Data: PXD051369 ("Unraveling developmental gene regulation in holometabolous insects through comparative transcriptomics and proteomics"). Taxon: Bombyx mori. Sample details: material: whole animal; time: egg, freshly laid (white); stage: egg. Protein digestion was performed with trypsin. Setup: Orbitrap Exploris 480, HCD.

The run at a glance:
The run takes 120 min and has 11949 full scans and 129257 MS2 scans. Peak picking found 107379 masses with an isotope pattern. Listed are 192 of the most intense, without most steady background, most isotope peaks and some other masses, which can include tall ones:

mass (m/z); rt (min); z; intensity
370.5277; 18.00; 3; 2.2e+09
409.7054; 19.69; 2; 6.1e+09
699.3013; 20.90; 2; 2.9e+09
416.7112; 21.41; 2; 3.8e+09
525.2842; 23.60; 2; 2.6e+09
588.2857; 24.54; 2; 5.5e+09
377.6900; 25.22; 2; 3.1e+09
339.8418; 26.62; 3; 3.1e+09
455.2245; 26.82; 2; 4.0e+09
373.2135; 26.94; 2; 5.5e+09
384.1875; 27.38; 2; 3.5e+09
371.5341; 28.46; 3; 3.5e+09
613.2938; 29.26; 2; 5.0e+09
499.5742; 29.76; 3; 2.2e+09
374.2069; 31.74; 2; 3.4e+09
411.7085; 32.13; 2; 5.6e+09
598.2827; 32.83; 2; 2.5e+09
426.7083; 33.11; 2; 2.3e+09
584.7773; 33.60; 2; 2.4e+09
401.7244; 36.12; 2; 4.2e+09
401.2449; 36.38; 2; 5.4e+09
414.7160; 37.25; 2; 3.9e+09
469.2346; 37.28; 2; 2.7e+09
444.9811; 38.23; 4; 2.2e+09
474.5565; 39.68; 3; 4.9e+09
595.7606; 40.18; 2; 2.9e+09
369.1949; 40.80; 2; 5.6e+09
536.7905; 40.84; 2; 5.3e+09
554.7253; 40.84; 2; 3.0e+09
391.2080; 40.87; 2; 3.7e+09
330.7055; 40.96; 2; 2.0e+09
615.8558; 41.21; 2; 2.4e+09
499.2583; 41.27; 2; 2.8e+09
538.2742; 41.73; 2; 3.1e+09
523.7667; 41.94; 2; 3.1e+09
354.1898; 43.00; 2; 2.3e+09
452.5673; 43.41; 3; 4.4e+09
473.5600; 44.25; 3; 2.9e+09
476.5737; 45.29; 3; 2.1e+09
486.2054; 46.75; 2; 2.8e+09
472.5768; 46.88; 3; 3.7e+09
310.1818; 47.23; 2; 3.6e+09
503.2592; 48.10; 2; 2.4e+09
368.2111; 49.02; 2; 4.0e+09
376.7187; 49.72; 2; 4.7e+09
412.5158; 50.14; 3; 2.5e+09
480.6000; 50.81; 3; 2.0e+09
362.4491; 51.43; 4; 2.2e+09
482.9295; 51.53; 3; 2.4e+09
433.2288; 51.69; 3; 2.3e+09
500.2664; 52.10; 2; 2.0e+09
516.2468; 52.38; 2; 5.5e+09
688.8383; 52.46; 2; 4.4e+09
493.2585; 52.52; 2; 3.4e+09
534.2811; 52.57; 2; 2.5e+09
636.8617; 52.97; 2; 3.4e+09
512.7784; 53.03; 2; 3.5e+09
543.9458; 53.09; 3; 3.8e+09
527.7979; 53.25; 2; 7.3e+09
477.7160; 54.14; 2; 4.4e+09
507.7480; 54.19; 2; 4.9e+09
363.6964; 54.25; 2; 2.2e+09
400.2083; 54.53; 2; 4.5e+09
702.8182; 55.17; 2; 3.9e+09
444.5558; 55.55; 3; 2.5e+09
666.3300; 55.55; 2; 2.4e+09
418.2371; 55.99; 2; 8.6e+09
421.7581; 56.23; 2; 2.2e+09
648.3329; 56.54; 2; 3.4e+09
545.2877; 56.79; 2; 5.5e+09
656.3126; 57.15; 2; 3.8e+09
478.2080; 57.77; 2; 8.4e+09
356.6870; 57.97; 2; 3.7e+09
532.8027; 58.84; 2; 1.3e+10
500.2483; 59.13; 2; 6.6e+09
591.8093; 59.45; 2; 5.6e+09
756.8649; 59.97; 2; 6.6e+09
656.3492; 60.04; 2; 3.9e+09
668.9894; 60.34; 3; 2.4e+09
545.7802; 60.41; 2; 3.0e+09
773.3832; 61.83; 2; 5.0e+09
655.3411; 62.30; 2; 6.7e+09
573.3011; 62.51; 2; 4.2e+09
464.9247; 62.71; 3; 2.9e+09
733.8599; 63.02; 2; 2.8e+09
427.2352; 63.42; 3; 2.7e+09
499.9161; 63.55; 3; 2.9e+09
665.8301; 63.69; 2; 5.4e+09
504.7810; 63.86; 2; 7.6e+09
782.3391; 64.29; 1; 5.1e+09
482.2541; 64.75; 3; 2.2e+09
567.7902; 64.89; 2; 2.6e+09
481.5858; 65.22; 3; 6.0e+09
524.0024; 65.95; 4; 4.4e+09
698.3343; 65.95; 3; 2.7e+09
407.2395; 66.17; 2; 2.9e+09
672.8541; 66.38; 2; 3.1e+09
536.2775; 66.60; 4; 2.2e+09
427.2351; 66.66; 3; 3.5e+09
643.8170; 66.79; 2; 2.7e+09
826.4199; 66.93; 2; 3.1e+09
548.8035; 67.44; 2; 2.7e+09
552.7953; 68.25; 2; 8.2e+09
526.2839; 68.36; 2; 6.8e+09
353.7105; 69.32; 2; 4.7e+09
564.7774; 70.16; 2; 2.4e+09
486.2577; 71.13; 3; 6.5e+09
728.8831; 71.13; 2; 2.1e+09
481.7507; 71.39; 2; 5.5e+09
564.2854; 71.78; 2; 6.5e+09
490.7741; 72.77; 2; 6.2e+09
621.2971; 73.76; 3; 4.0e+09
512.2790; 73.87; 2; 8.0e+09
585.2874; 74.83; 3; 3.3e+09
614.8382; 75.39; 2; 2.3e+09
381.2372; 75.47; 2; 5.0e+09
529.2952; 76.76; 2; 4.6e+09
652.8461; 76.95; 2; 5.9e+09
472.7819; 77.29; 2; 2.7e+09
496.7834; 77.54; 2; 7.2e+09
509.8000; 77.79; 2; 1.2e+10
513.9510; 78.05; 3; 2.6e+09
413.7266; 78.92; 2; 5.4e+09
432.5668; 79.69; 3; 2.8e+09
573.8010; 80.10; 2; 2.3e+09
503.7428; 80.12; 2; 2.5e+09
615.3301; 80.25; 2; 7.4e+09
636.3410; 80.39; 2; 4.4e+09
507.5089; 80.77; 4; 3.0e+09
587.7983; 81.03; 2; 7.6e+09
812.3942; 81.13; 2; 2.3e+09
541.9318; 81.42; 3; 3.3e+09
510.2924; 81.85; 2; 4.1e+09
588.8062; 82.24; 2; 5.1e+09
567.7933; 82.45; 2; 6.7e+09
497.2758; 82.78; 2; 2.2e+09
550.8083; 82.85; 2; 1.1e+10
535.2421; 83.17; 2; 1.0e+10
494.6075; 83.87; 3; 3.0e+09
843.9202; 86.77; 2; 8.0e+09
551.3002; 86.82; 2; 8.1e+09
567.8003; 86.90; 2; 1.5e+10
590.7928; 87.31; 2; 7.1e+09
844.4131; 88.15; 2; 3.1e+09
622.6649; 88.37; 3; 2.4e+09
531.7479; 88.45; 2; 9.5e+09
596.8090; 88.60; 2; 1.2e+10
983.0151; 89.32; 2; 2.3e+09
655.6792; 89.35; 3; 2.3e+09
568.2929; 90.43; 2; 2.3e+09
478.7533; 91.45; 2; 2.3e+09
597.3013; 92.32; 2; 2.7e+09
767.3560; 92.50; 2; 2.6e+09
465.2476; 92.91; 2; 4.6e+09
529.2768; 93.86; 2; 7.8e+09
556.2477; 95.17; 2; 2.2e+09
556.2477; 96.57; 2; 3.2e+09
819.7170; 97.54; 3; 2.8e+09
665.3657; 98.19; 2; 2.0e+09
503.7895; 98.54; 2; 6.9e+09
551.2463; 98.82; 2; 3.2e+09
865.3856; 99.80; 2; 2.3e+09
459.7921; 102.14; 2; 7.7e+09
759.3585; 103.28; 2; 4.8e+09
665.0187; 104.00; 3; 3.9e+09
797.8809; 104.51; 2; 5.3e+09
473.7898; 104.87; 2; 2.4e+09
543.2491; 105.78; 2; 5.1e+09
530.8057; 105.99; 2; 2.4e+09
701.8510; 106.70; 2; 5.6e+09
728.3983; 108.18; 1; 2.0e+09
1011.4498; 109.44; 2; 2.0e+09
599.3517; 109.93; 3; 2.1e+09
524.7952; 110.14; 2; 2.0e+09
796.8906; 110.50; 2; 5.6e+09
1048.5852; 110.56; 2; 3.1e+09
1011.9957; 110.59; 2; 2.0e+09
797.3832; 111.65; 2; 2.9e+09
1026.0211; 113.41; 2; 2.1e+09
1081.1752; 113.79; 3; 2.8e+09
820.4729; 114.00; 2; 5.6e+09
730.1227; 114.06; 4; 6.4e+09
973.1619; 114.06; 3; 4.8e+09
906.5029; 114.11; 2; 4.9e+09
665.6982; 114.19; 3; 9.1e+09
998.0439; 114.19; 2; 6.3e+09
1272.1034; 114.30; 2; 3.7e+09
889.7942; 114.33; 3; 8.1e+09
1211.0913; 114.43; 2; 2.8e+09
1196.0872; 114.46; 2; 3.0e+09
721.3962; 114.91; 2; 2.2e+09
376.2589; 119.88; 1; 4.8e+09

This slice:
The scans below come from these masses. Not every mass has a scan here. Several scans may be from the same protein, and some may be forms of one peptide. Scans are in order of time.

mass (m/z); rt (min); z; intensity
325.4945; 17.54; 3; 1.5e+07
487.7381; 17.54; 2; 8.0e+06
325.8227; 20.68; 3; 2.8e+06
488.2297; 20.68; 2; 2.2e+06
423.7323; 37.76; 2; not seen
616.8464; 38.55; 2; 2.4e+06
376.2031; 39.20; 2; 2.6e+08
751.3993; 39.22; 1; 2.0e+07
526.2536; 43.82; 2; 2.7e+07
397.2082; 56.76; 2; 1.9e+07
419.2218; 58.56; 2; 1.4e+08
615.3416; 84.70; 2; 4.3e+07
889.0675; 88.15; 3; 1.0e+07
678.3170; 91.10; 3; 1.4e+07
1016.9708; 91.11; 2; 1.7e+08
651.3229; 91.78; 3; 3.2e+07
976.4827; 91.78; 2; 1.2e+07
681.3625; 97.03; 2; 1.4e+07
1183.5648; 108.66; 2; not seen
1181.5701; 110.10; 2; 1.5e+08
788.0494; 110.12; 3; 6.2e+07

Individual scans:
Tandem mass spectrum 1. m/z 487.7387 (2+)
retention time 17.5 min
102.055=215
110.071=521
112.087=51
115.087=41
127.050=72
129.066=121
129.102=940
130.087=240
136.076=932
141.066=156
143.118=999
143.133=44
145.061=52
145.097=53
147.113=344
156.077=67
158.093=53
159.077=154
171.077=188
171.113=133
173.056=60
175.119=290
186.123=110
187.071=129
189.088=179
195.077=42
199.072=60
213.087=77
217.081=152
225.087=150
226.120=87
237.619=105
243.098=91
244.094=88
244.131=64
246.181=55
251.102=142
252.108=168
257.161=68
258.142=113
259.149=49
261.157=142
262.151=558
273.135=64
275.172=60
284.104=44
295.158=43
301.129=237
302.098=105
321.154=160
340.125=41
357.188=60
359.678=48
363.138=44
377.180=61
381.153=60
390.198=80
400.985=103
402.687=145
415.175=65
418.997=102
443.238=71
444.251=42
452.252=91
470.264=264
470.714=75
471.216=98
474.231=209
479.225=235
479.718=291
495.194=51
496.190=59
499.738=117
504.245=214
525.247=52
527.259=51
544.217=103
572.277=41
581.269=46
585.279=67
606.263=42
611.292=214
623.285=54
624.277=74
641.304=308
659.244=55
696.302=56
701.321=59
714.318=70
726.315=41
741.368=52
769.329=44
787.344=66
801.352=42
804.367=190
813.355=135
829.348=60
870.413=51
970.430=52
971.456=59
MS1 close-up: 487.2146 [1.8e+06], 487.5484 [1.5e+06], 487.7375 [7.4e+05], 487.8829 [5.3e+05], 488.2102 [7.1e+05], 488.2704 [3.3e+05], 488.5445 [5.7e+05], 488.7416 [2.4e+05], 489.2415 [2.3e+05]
Peptide: GIYHNENK
Estimated probability: 99%
From: arginine kinase (AK, K4PWX1)
Peak labels: y1 (147.113); y2 (261.157); y3 (390.198); y4 (504.245); y5 (641.304); y5++ (321.154); y6 (804.367); y6++ (402.687); b2 (171.113); b5 (585.279); b6 (714.318); y1-H2O (129.102); y1-NH3 (130.087); y2-NH3 (244.131); y5-H2O (623.285); y5-NH3 (624.277); y6-NH3 (787.344); b6-H2O (696.302); a2 (143.118); p-NH3++ (479.225); int(HNE) (381.153); int(YHN) (415.175); int(HNEN) (495.194); int(YHNE) (544.217); immonium E (102.055); immonium H (110.071); immonium Y (136.076)
Another precursor seems to contribute: ADDYGKSDHPDSR (3+), giving y1 (175.119); b2 (187.071); y2 (262.151); b3 (302.098); y3 (377.180); y4 (474.231); y5 (611.292); y6 (726.315); y7 (813.355)

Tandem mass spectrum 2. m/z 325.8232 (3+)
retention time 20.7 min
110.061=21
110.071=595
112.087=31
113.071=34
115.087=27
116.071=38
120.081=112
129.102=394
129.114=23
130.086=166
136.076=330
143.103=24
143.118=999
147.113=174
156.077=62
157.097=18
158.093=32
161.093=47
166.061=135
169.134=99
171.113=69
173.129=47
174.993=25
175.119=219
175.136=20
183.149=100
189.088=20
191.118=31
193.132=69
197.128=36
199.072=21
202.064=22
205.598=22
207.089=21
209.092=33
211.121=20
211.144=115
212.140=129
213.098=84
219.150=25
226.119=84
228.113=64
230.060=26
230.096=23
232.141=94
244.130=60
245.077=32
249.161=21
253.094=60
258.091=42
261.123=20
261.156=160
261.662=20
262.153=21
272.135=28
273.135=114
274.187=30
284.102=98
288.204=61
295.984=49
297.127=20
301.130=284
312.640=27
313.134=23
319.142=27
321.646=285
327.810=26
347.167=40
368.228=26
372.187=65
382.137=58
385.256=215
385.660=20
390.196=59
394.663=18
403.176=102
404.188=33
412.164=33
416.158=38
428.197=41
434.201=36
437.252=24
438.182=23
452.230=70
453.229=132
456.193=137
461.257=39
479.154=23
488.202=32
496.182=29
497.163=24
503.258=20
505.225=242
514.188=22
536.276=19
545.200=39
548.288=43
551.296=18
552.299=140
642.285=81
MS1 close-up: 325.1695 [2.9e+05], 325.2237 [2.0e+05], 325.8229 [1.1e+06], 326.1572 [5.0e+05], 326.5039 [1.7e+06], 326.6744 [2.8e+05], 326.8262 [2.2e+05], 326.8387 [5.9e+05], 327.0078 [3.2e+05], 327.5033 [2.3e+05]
Relative to scan 1, the neutral mass is about 0.98 Da heavier. Recurring here: scan 1's b2, y1, y2 and y3. Moved by the same mass, divided by the ion's charge: that scan's y4 to 505.225, y5 to 642.285, y5++ to 321.646, y6++ to 403.176.
Peptide: GIYHN(deam)ENK
Estimated probability: 99%
From: arginine kinase (AK, K4PWX1)
Peak labels: y1 (147.113); y2 (261.156); y3 (390.196); y4 (505.225); y5 (642.285); y5++ (321.646); y6++ (403.176); b2 (171.113); y1-H2O (129.102); y1-NH3 (130.086); y2-NH3 (244.130); y3-H2O (372.187); y4-NH3 (488.202); y5-H2O++ (312.640); y5-NH3++ (313.134); y6-NH3++ (394.663); b4-H2O (453.229); a2 (143.118); int(N(deam)E) (245.077); int(HN(deam)) (253.094); int(YH-CO) (273.135); int(YH) (301.130); int(HN(deam)E) (382.137); int(YHN(deam)) (416.158); int(HN(deam)EN) (496.182); int(YHN(deam)E) (545.200); immonium H (110.071); immonium Y (136.076)

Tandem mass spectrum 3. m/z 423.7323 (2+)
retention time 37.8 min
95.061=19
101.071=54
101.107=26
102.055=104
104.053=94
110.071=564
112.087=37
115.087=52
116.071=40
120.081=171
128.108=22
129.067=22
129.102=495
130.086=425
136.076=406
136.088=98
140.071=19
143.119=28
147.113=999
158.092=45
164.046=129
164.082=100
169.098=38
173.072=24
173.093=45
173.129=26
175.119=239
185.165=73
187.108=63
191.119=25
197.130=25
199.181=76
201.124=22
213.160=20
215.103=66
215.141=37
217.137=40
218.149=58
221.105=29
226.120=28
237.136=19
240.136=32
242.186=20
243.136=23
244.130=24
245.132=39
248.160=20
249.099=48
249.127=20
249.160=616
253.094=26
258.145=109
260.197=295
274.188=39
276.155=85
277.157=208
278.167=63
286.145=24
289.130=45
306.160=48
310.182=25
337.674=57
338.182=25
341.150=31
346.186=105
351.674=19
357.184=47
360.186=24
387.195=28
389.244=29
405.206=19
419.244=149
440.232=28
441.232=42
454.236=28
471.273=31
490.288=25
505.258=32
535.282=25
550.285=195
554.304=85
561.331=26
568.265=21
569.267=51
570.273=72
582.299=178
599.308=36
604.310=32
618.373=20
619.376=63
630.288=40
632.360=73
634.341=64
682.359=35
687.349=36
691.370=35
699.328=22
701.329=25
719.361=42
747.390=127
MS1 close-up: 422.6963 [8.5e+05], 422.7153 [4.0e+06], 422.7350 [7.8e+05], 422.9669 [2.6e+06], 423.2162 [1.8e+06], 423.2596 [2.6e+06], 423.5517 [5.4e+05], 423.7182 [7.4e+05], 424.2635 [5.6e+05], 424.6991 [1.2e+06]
Peptide: VDAATLEK
Estimated probability: 99%
From: arginine kinase (AK, K4PWX1)
Peak labels: y1 (147.113); y2 (276.155); y3 (389.244); y4 (490.288); y5 (561.331); y6 (632.360); y7 (747.390); b2 (215.103); y1-H2O (129.102); y1-NH3 (130.086); y4-NH3++ (237.136); a2 (187.108); a3 (258.145); int(AAT-H2O) (226.120); int(AAT) (244.130); immonium K (101.107); immonium E (102.055)

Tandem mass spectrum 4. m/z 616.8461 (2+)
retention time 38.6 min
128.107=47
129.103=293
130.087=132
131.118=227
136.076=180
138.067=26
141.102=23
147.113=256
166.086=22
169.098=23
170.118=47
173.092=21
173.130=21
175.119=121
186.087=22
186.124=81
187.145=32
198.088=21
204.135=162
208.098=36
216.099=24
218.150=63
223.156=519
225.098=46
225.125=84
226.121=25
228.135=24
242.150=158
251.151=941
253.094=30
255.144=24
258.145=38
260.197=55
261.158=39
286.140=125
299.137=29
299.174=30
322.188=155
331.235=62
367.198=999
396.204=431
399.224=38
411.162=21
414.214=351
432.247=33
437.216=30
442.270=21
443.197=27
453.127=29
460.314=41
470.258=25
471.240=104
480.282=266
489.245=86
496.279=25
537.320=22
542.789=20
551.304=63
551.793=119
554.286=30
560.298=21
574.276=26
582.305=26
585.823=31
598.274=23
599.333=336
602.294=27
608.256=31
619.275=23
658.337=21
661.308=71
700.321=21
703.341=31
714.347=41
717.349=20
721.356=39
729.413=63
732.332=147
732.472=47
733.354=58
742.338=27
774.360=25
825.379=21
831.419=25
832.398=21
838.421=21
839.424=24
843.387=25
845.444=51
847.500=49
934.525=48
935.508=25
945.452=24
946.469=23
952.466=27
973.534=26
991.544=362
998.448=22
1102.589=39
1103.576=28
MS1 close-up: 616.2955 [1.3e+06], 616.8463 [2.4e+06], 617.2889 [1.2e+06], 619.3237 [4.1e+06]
Peptide: LQGSDSK(cam)SLLK
Estimated probability: 70%
From: arginine kinase (AK, K4PWX1), if the peptide is right
Peak labels: y1 (147.113); y2 (260.197); y4 (460.314); y6 (732.472); y7 (847.500); y8 (934.525); y9 (991.544); y9++ (496.279); y10++ (560.298); b2 (242.150); b3 (299.174); y1-H2O (129.103); y1-NH3 (130.087); y9-H2O (973.534); y10-NH3 (1102.589); y10-H2O++ (551.304); y10-NH3++ (551.793); b2-NH3 (225.125); b8-NH3 (843.387)

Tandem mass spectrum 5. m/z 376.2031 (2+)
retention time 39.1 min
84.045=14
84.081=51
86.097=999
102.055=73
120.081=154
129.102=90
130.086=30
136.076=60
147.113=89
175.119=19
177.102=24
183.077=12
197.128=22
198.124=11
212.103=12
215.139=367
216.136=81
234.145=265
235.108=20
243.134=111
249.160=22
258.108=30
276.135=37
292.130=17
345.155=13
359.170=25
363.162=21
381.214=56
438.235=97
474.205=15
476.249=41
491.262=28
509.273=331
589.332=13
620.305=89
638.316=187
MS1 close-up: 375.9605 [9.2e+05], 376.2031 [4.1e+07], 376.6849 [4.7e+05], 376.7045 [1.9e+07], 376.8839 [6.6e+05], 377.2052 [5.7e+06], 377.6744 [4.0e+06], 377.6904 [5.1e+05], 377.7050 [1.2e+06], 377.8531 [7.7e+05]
Peptide: LEAGFSK
Estimated probability: 99%
From: arginine kinase (AK, K4PWX1)
Peak labels: y1 (147.113); y2 (234.145); y3 (381.214); y4 (438.235); y5 (509.273); y6 (638.316); b2 (243.134); y1-H2O (129.102); y1-NH3 (130.086); y2-H2O (216.136); y5-H2O (491.262); y6-H2O (620.305); a2 (215.139); int(FS) (235.108); int(EAG) (258.108); int(AGF) (276.135); int(GFS) (292.130); immonium E-H2O (84.045); immonium K-NH3 (84.081); immonium L/I (86.097); immonium E (102.055); immonium F (120.081)

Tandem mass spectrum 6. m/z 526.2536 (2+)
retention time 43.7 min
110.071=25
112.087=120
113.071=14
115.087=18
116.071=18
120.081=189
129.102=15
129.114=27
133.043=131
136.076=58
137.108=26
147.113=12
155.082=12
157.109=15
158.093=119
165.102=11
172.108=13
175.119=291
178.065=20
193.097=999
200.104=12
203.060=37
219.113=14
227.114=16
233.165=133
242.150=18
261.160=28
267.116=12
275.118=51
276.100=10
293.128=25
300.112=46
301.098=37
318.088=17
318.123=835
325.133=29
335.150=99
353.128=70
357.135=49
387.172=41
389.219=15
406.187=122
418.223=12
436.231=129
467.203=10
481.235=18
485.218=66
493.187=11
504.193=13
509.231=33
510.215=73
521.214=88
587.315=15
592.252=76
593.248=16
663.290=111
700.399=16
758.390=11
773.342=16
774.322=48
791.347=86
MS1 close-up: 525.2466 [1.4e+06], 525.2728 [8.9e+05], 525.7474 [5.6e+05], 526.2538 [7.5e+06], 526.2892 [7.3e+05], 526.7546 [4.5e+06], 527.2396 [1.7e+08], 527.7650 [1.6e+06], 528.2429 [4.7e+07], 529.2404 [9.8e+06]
Peptide: FLQAAN(deam)AC(cam)R
Estimated probability: 99%
From: arginine kinase (AK, K4PWX1)
Peak labels: y1 (175.119); y2 (335.150); y3 (406.187); y4 (521.214); y5 (592.252); y6 (663.290); y7 (791.347); b2 (261.160); b3 (389.219); y1-H2O (157.109); y1-NH3 (158.093); y2-NH3 (318.123); y4-NH3 (504.193); y7-NH3 (774.322); a2 (233.165); int(QA-CO) (172.108); int(QA) (200.104); int(LQ) (242.150); immonium R-NH3 (112.087); immonium F (120.081); immonium R (129.114); immonium C(cam) (133.043)

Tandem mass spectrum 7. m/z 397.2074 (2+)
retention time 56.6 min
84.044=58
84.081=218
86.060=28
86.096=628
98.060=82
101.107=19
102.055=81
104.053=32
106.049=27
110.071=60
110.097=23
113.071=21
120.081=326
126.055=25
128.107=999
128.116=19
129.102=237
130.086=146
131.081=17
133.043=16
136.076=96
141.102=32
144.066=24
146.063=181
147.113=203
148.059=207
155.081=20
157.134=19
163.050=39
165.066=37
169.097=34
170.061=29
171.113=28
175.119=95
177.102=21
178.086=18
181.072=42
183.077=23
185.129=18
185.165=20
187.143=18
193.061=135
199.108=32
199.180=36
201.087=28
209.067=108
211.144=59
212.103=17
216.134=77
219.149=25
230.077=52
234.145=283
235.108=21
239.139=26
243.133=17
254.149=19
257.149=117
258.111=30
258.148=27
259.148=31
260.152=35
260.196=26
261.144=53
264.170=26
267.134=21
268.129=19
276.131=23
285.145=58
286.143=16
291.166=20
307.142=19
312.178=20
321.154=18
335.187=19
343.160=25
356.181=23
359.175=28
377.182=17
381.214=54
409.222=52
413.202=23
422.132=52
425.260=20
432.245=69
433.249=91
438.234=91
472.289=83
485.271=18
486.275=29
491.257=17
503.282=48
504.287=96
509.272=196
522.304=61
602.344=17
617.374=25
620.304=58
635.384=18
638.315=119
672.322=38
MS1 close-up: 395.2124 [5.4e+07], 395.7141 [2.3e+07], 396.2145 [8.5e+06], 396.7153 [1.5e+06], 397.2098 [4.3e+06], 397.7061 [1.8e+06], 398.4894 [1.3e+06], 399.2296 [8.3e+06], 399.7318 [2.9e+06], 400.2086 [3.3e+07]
Compared with scan 5, the neutral mass is about 42.01 Da heavier. Shared peaks include that scan's y1, y2, y3, y4, y5 and y6. Moved by the same mass: that scan's b2 to 285.145.
Peptide: (ac)-LEAGFSK
Estimated probability: 90%
From: arginine kinase (AK, K4PWX1)
Peak labels: y1 (147.113); y2 (234.145); y3 (381.214); y4 (438.234); y5 (509.272); y6 (638.315); b2 (285.145); b3 (356.181); b4 (413.202); y1-H2O (129.102); y1-NH3 (130.086); y2-H2O (216.134); y5-H2O (491.257); y6-H2O (620.304); b2-H2O (267.134); a1 (128.107); a2 (257.149); int(EA-H2O) (183.077); int(EA) (201.087); int(FS) (235.108); immonium E-H2O (84.044); immonium K-NH3 (84.081); immonium L/I (86.096); immonium K (101.107); immonium E (102.055); immonium F (120.081)

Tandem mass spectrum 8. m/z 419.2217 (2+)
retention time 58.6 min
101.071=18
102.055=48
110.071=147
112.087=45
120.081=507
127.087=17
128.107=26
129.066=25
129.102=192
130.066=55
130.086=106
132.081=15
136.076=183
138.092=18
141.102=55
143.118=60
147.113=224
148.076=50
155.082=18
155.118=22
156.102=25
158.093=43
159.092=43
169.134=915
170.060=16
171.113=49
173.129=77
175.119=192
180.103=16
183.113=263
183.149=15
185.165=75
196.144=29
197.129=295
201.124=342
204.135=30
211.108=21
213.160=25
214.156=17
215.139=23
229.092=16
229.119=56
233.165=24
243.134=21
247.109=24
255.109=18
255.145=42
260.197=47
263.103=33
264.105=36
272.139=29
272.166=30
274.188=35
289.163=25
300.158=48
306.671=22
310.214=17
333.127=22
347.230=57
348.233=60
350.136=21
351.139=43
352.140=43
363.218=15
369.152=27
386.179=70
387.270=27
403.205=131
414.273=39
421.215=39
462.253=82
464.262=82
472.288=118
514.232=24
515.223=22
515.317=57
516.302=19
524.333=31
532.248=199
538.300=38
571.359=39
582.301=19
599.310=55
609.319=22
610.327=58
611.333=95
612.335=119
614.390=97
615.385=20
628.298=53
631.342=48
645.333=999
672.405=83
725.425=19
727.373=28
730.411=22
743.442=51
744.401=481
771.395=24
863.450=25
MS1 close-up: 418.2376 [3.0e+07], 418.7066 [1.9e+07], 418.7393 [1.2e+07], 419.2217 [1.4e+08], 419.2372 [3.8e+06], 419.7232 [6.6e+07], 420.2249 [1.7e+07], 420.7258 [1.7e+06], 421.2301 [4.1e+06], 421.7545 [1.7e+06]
Peptide: EVFDSLK
Estimated probability: 65%
From: arginine kinase (AK, K4PWX1), if the peptide is right
Peak labels: y1 (147.113); y2 (260.197); y3 (347.230); y4 (462.253); b2 (229.119); y1-H2O (129.102); y1-NH3 (130.086); b2-H2O (211.108); a1 (102.055); a2 (201.124); immonium F (120.081)

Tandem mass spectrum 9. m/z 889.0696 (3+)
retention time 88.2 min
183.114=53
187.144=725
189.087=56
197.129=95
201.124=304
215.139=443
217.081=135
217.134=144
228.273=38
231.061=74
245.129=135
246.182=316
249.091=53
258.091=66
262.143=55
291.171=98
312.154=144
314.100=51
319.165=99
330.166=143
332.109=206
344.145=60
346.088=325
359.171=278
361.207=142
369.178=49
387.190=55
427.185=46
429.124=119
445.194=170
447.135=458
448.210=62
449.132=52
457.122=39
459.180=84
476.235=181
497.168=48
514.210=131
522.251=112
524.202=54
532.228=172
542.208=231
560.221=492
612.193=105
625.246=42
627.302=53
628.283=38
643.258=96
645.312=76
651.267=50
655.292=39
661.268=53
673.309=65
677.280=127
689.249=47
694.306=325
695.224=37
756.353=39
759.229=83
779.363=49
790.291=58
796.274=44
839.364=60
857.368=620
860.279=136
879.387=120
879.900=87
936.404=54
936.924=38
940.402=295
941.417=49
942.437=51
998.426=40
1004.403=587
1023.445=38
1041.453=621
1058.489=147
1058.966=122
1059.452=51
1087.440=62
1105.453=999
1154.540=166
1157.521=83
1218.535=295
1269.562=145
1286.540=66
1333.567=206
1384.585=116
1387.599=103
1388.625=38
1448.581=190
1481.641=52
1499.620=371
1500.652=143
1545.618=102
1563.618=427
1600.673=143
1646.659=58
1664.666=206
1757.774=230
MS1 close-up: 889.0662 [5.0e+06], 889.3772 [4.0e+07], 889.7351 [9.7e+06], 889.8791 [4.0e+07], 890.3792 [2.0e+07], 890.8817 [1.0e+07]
Peptide: SLEGYPFNPC(cam)LTESQYKEMEDK
Estimated probability: 90%
From: arginine kinase (AK, K4PWX1)
Peak labels: y2 (262.143); y5 (651.267); y6 (779.363); y7 (942.437); y9 (1157.521); y10 (1286.540); y11 (1387.599); y11++ (694.306); y14 (1757.774); y14++ (879.387); y15++ (936.404); y17++ (1058.489); b2 (201.124); b3 (330.166); b4 (387.190); b2-H2O (183.114); b3-H2O (312.154); b4-H2O (369.178)

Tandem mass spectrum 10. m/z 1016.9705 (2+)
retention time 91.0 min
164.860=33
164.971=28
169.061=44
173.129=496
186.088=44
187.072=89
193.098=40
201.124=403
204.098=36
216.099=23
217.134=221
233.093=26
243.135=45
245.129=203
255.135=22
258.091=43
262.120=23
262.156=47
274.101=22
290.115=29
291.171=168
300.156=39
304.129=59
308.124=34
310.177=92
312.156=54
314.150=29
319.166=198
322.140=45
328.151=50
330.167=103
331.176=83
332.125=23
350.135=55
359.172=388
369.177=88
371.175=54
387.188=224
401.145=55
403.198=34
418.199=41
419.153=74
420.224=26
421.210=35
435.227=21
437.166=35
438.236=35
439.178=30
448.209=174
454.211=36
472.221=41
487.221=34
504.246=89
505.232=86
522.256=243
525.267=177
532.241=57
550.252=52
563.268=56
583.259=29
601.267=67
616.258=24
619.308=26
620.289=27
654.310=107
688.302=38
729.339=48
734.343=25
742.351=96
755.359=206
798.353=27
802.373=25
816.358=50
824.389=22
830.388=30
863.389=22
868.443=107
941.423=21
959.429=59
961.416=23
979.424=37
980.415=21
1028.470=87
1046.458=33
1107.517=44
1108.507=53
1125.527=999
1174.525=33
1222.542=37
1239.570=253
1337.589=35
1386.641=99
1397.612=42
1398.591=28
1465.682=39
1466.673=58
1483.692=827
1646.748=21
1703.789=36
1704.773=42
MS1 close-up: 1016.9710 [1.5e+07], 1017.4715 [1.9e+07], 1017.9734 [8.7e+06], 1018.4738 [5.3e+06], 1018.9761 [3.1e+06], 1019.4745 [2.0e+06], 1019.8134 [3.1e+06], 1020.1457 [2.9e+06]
Relative to scan 9, this peptide measures about 632.26 Da lighter. The peaks in common include scan 9's b2, b3 and b4. Shifted by that mass, divided by the ion's charge: that scan's y7 to 310.177 (y2 here), y9 to 525.267 (y4 here), y14 to 1125.527 (y9 here), y14++ to 563.268 (y9++ here), y15++ to 620.289 (y10++ here).
Peptide: SLEGYPFNPC(cam)LTESQYK
Estimated probability: 99%
From: arginine kinase (AK, K4PWX1)
Peak labels: y2 (310.177); y3 (438.236); y4 (525.267); y5 (654.310); y6 (755.359); y7 (868.443); y8 (1028.470); y9 (1125.527); y9++ (563.268); y10 (1239.570); y10++ (620.289); y11 (1386.641); y12 (1483.692); y12++ (742.351); y13 (1646.748); y14 (1703.789); b2 (201.124); b3 (330.167); b4 (387.188); b5 (550.252); y3-H2O (420.224); y3-NH3 (421.210); y9-H2O (1107.517); y9-NH3 (1108.507); y10-NH3 (1222.542); y12-H2O (1465.682); y12-NH3 (1466.673); b3-H2O (312.156); b4-H2O (369.177); b5-H2O (532.241); a2 (173.129); a5 (522.256); int(EG-H2O) (169.061); int(EG) (187.072); int(SQ) (216.099); int(PF-CO) (217.134); int(LE) (243.135); int(PF) (245.129); int(PC(cam)) (258.091); int(FN) (262.120); int(LEG) (300.156); int(EGY-H2O) (332.125); int(EGY) (350.135); int(PFN) (359.172); int(PC(cam)L) (371.175); int(PC(cam)LT) (472.221); int(PC(cam)LTE) (601.267); int(PFNPC(cam)) (616.258); int(PC(cam)LTES) (688.302); int(PFNPC(cam)L) (729.339)

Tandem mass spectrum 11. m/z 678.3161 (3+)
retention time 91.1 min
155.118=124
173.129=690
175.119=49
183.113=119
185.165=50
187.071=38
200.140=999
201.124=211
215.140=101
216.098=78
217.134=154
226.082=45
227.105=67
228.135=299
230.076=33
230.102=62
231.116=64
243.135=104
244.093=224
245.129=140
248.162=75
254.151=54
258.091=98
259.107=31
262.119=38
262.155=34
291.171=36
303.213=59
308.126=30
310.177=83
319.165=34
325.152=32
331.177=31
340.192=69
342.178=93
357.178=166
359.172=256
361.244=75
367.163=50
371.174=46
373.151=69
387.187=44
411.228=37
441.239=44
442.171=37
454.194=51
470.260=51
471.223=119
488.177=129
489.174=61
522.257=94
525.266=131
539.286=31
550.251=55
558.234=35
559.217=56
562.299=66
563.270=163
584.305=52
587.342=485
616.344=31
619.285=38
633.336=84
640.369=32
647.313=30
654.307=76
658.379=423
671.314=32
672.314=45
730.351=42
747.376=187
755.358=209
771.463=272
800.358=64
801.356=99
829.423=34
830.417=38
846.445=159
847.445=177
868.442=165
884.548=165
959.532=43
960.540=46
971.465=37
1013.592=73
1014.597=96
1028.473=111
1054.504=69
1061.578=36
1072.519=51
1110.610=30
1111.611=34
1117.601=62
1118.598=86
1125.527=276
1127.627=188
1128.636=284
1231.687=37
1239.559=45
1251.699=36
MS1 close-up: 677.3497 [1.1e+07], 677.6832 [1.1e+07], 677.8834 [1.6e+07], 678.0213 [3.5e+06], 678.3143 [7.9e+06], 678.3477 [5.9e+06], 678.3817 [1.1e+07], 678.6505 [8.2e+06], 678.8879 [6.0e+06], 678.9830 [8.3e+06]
The same neutral mass as scan 10, at another charge and at about the same time. The peaks in common include scan 10's y4, y5, y6, y7, y8, y9, y9++ and y10.
Peptide: SLEGYPFNPC(cam)LTESQYK
Estimated probability: 99%
From: arginine kinase (AK, K4PWX1)
Peak labels: y2 (310.177); y4 (525.266); y5 (654.307); y6 (755.358); y7 (868.442); y8 (1028.473); y9 (1125.527); y9++ (563.270); y10 (1239.559); b2 (201.124); b4 (387.187); b5 (550.251); b6 (647.313); b2-H2O (183.113); a2 (173.129); a5 (522.257); p-H2O+++ (672.314); int(PFN) (359.172); int(PC(cam)L) (371.174)
Another precursor seems to contribute: NINELIAPELTK (2+), giving b2 (228.135); y2 (248.162); b3 (342.178); y3 (361.244); b4 (471.223); b5 (584.305); y5 (587.342); y6 (658.379); y7 (771.463); y8 (884.548); y9 (1013.592); y10 (1127.627)

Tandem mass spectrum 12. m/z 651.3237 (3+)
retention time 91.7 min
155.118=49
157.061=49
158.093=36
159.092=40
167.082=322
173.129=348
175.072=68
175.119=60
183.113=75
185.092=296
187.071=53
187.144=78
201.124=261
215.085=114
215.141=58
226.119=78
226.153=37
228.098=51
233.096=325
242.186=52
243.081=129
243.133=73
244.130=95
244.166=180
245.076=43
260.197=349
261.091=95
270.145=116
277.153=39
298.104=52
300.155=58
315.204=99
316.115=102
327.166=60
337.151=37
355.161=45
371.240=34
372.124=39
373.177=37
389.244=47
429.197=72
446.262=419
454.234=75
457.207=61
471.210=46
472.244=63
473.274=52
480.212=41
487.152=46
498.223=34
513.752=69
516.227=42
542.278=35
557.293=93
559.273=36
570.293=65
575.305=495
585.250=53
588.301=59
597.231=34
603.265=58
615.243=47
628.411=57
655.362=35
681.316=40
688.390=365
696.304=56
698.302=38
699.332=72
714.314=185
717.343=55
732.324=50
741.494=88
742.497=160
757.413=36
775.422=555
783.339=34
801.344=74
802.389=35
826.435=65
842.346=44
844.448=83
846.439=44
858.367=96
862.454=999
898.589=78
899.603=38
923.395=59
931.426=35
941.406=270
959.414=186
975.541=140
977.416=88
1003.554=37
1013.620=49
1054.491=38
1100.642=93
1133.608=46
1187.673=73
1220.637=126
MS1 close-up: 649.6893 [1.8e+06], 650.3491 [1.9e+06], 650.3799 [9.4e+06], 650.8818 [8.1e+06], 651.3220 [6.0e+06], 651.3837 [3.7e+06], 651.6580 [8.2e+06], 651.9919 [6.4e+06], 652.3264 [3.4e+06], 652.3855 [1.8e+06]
Peptide: EMEDKVSGTLSSLEGELK
Estimated probability: 99%
From: arginine kinase (AK, K4PWX1)
Peak labels: y2 (260.197); y3 (389.244); y4 (446.262); y5 (575.305); y6 (688.390); y7 (775.422); y8 (862.454); y9 (975.541); y11 (1133.608); y12 (1220.637); y16++ (846.439); b2 (261.091); b6 (732.324); y2-H2O (242.186); y5-H2O (557.293); y7-H2O (757.413); y8-H2O (844.448); b2-H2O (243.081); b3-H2O (372.124); b4-H2O (487.152); b5-H2O (615.243); b6-H2O (714.314); b7-H2O (801.344); b8-H2O (858.367); b9-H2O (959.414); b9-H2O++ (480.212); a2 (233.096); int(SS-H2O) (157.061); int(LS-CO) (173.129); int(SS) (175.072); int(LS-H2O) (183.113); int(EG) (187.071); int(TL-CO) (187.144); int(LS) (201.124); int(TL) (215.141); int(LE) (243.133); int(DK) (244.130); int(ED) (245.076); int(EGE-H2O) (298.104); int(LEG) (300.155); int(KVS) (315.204); int(EGE) (316.115); int(LEGE) (429.197); int(EDKV) (472.244)

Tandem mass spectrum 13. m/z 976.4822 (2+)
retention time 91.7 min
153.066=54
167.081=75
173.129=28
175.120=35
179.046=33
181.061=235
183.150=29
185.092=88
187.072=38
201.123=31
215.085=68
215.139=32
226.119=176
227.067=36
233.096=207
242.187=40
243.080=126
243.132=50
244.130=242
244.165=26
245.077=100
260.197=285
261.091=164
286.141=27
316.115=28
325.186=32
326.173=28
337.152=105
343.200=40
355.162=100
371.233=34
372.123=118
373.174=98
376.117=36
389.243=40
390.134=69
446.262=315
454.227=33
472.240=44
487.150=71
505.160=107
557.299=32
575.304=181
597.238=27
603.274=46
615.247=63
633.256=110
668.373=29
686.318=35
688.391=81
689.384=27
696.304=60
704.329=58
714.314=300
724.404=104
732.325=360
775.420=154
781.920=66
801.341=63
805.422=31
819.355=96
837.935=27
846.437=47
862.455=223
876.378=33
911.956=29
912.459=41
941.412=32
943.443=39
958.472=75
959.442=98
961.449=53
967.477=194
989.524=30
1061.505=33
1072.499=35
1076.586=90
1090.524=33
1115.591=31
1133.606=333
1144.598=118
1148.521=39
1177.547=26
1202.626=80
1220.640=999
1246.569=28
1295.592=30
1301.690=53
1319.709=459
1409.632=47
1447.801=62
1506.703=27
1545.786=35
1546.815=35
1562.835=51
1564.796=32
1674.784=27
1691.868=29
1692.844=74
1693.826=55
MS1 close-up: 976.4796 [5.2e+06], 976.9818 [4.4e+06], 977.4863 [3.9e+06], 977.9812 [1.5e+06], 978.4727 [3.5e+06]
The same neutral mass as scan 12, at another charge and at about the same time. The peaks in common include that scan's y4, y5, y6, y7, y8, y11, y12 and y16++.
Peptide: EMEDKVSGTLSSLEGELK
Estimated probability: 99%
From: arginine kinase (AK, K4PWX1)
Peak labels: y2 (260.197); y3 (389.243); y4 (446.262); y5 (575.304); y6 (688.391); y7 (775.420); y8 (862.455); y10 (1076.586); y11 (1133.606); y12 (1220.640); y13 (1319.709); y14 (1447.801); y14++ (724.404); y15 (1562.835); y15++ (781.920); y16 (1691.868); y16++ (846.437); y17++ (911.956); b2 (261.091); b3 (390.134); b4 (505.160); b5 (633.256); b6 (732.325); b7 (819.355); b8 (876.378); b11 (1177.547); b14 (1506.703); y2-H2O (242.187); y3-H2O (371.233); y5-H2O (557.299); y11-H2O (1115.591); y12-H2O (1202.626); y13-H2O (1301.690); b2-H2O (243.080); b3-H2O (372.123); b4-H2O (487.150); b5-H2O (615.247); b6-H2O (714.314); b7-H2O (801.341); b10-H2O (1072.499); b12-H2O (1246.569); a2 (233.096); a6 (704.329); p-H2O++ (967.477); int(LS-CO) (173.129); int(EG) (187.072); int(LS) (201.123); int(TL) (215.139); int(ED-H2O) (227.067); int(LE) (243.132); int(DK) (244.130); int(ED) (245.077); int(EGE) (316.115); int(DKV) (343.200); int(EDK-H2O) (355.162); int(EDK) (373.174); int(MED) (376.117); int(EDKV) (472.240); y17++ isotope (912.459)

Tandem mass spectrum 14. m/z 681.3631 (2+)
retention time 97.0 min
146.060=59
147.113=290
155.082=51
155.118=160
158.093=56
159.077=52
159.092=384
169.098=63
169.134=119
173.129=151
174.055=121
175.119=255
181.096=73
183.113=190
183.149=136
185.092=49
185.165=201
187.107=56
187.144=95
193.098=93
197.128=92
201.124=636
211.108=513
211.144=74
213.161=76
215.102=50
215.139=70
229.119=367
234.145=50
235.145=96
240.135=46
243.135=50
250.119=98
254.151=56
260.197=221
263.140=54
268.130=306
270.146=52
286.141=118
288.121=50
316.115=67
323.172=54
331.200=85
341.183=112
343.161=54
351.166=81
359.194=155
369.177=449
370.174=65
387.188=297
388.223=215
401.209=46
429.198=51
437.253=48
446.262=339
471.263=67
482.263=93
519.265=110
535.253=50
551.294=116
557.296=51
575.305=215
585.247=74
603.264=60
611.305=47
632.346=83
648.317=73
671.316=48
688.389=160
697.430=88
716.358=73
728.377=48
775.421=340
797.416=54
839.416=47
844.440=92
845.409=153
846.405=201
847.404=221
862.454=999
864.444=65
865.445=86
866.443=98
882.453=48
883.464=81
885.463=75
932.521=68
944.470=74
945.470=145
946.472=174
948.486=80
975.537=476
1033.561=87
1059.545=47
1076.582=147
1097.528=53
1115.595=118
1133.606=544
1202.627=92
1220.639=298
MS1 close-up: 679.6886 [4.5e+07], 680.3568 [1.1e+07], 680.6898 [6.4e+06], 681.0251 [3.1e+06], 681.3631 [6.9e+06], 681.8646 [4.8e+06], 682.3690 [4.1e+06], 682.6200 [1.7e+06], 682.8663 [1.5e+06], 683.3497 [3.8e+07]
Relative to scan 12, the neutral mass is about 590.24 Da lighter. Recurring here: that scan's y4, y5, y6, y7, y8, y9, y11 and y12.
Peptide: (ac)-VSGTLSSLEGELK
Estimated probability: 85%
From: arginine kinase (AK, K4PWX1)
Peak labels: y1 (147.113); y2 (260.197); y4 (446.262); y5 (575.305); y6 (688.389); y7 (775.421); y8 (862.454); y9 (975.537); y10 (1076.582); y11 (1133.606); y12 (1220.639); b2 (229.119); b3 (286.141); b4 (387.188); y5-H2O (557.296); y8-H2O (844.440); y11-H2O (1115.595); y12-H2O (1202.627); b2-H2O (211.108); b3-H2O (268.130); b4-H2O (369.177); b5-H2O (482.263); a2 (201.124); a4 (359.194); int(GT) (159.077); int(TL-CO) (187.144); int(TL-H2O) (197.128); int(TL) (215.139); int(LE) (243.135); int(EGE) (316.115); int(LEGE) (429.198)

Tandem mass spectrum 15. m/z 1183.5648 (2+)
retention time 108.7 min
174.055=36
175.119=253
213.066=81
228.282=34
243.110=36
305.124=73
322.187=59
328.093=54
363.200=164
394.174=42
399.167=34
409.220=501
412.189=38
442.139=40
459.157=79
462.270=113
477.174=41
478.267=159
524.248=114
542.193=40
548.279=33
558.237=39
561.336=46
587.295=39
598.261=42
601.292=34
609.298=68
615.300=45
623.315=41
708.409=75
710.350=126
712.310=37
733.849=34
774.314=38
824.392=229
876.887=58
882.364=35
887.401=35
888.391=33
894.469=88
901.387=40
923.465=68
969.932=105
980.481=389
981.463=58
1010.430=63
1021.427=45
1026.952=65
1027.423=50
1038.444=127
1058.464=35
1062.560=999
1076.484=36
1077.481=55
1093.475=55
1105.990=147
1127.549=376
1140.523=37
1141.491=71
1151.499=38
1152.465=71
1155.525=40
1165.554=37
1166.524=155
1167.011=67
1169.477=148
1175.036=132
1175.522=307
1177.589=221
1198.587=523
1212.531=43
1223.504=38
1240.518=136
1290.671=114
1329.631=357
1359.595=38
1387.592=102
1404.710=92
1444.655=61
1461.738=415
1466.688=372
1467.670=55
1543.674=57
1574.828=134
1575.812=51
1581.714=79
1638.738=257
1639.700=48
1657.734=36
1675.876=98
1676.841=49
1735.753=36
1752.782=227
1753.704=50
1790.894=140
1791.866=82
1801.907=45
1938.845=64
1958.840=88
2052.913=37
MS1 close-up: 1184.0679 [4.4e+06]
Peptide: NW(kyn)GDVDTLGNLDPAGEFVVSTR
Estimated probability: 85%
From: arginine kinase (AK, K4PWX1)
Peak labels: y1 (175.119); y3 (363.200); y4 (462.270); y5 (561.336); y6 (708.409); y8 (894.469); y10 (1062.560); y11 (1177.589); y12 (1290.671); y13 (1404.710); y14 (1461.738); y15 (1574.828); y16 (1675.876); y17 (1790.894); b2 (305.124); b4 (477.174); b5-H2O (558.237); b7-H2O (774.314); b8-H2O (887.401); b10-H2O (1058.464)

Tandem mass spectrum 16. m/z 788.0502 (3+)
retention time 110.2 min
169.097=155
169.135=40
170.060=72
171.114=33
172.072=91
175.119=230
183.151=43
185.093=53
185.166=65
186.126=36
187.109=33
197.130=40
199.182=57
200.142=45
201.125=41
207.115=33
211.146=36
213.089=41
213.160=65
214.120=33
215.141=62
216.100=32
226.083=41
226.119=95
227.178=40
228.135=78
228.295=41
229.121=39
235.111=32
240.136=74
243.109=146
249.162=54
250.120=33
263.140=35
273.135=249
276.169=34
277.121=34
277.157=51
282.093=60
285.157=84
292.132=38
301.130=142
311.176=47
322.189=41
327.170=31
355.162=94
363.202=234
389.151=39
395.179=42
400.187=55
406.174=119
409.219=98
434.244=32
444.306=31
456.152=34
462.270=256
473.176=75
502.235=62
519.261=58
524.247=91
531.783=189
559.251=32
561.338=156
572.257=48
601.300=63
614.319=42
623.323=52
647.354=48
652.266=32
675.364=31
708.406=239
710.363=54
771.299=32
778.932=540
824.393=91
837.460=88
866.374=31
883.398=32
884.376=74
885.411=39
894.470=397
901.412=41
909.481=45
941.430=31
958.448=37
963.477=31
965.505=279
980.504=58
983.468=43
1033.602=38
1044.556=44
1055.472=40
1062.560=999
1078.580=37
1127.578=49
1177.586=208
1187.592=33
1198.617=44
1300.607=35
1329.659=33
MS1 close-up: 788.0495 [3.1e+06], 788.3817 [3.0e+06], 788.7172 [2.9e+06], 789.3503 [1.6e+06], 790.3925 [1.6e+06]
Compared with scan 15, this peptide measures about 3.99 Da lighter. Recurring here: scan 15's y1, y3, y4, y5, y6, y8, y10 and y11. Moved by the same mass: that scan's b2 to 301.130, b4 to 473.176.
Peptide: NWGDVDTLGNLDPAGEFVVSTR
Estimated probability: 99%
From: arginine kinase (AK, K4PWX1)
Peak labels: y1 (175.119); y2 (276.169); y3 (363.202); y4 (462.270); y5 (561.338); y6 (708.406); y7 (837.460); y8 (894.470); y9 (965.505); y10 (1062.560); y10++ (531.783); y11 (1177.586); b2 (301.130); b4 (473.176); b8 (901.412); y10-H2O (1044.556); b4-NH3 (456.152); b7-NH3 (771.299); b8-H2O (883.398); b8-NH3 (884.376); a2 (273.135); int(PA) (169.097); int(LG) (171.114); int(GN) (172.072); int(DP-CO) (185.093); int(VS) (187.109); int(TL-H2O) (197.130); int(NL-CO) (200.142); int(LD-CO) (201.125); int(DP) (213.089); int(TL) (215.141); int(PAG) (226.119); int(NL) (228.135); int(LD) (229.121); int(EF) (277.121); int(LGN) (285.157); int(PAGE) (355.162); int(PAGEF) (502.235); int(PAGEFV) (601.300)

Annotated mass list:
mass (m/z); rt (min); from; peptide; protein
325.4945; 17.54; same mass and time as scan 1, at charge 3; GIYHNENK; arginine kinase (K4PWX1)
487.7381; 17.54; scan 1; GIYHNENK; arginine kinase (K4PWX1)
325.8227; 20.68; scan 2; GIYHN(deam)ENK; arginine kinase (K4PWX1)
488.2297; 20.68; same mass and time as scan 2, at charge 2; GIYHN(deam)ENK; arginine kinase (K4PWX1)
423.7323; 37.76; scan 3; VDAATLEK; arginine kinase (K4PWX1)
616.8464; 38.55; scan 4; LQGSDSK(cam)SLLK (uncertain); arginine kinase (K4PWX1), if the peptide is right
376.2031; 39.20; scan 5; LEAGFSK; arginine kinase (K4PWX1)
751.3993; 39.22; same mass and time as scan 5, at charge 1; LEAGFSK; arginine kinase (K4PWX1)
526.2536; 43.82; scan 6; FLQAAN(deam)AC(cam)R; arginine kinase (K4PWX1)
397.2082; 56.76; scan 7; (ac)-LEAGFSK; arginine kinase (K4PWX1)
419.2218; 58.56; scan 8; EVFDSLK (uncertain); arginine kinase (K4PWX1), if the peptide is right
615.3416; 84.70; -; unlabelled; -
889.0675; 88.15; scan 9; SLEGYPFNPC(cam)LTESQYKEMEDK; arginine kinase (K4PWX1)
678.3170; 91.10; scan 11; SLEGYPFNPC(cam)LTESQYK; arginine kinase (K4PWX1)
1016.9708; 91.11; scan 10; SLEGYPFNPC(cam)LTESQYK; arginine kinase (K4PWX1)
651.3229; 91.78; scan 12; EMEDKVSGTLSSLEGELK; arginine kinase (K4PWX1)
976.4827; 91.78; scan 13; EMEDKVSGTLSSLEGELK; arginine kinase (K4PWX1)
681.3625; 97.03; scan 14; (ac)-VSGTLSSLEGELK; arginine kinase (K4PWX1)
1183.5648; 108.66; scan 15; NW(kyn)GDVDTLGNLDPAGEFVVSTR; arginine kinase (K4PWX1)
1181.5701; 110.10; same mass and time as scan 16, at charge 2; NWGDVDTLGNLDPAGEFVVSTR; arginine kinase (K4PWX1)
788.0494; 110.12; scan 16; NWGDVDTLGNLDPAGEFVVSTR; arginine kinase (K4PWX1)

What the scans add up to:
- Scans 1, 2, 3, 5, 6, 7, 9, 10, 11, 12, 13, 14, 15 and 16: 9 peptides of arginine kinase (AK, K4PWX1). These scans cover residues 32-46, 132-153, 159-193, 223-231 and 238-245 of its 385 residues. Scans 4 and 8 may belong here too.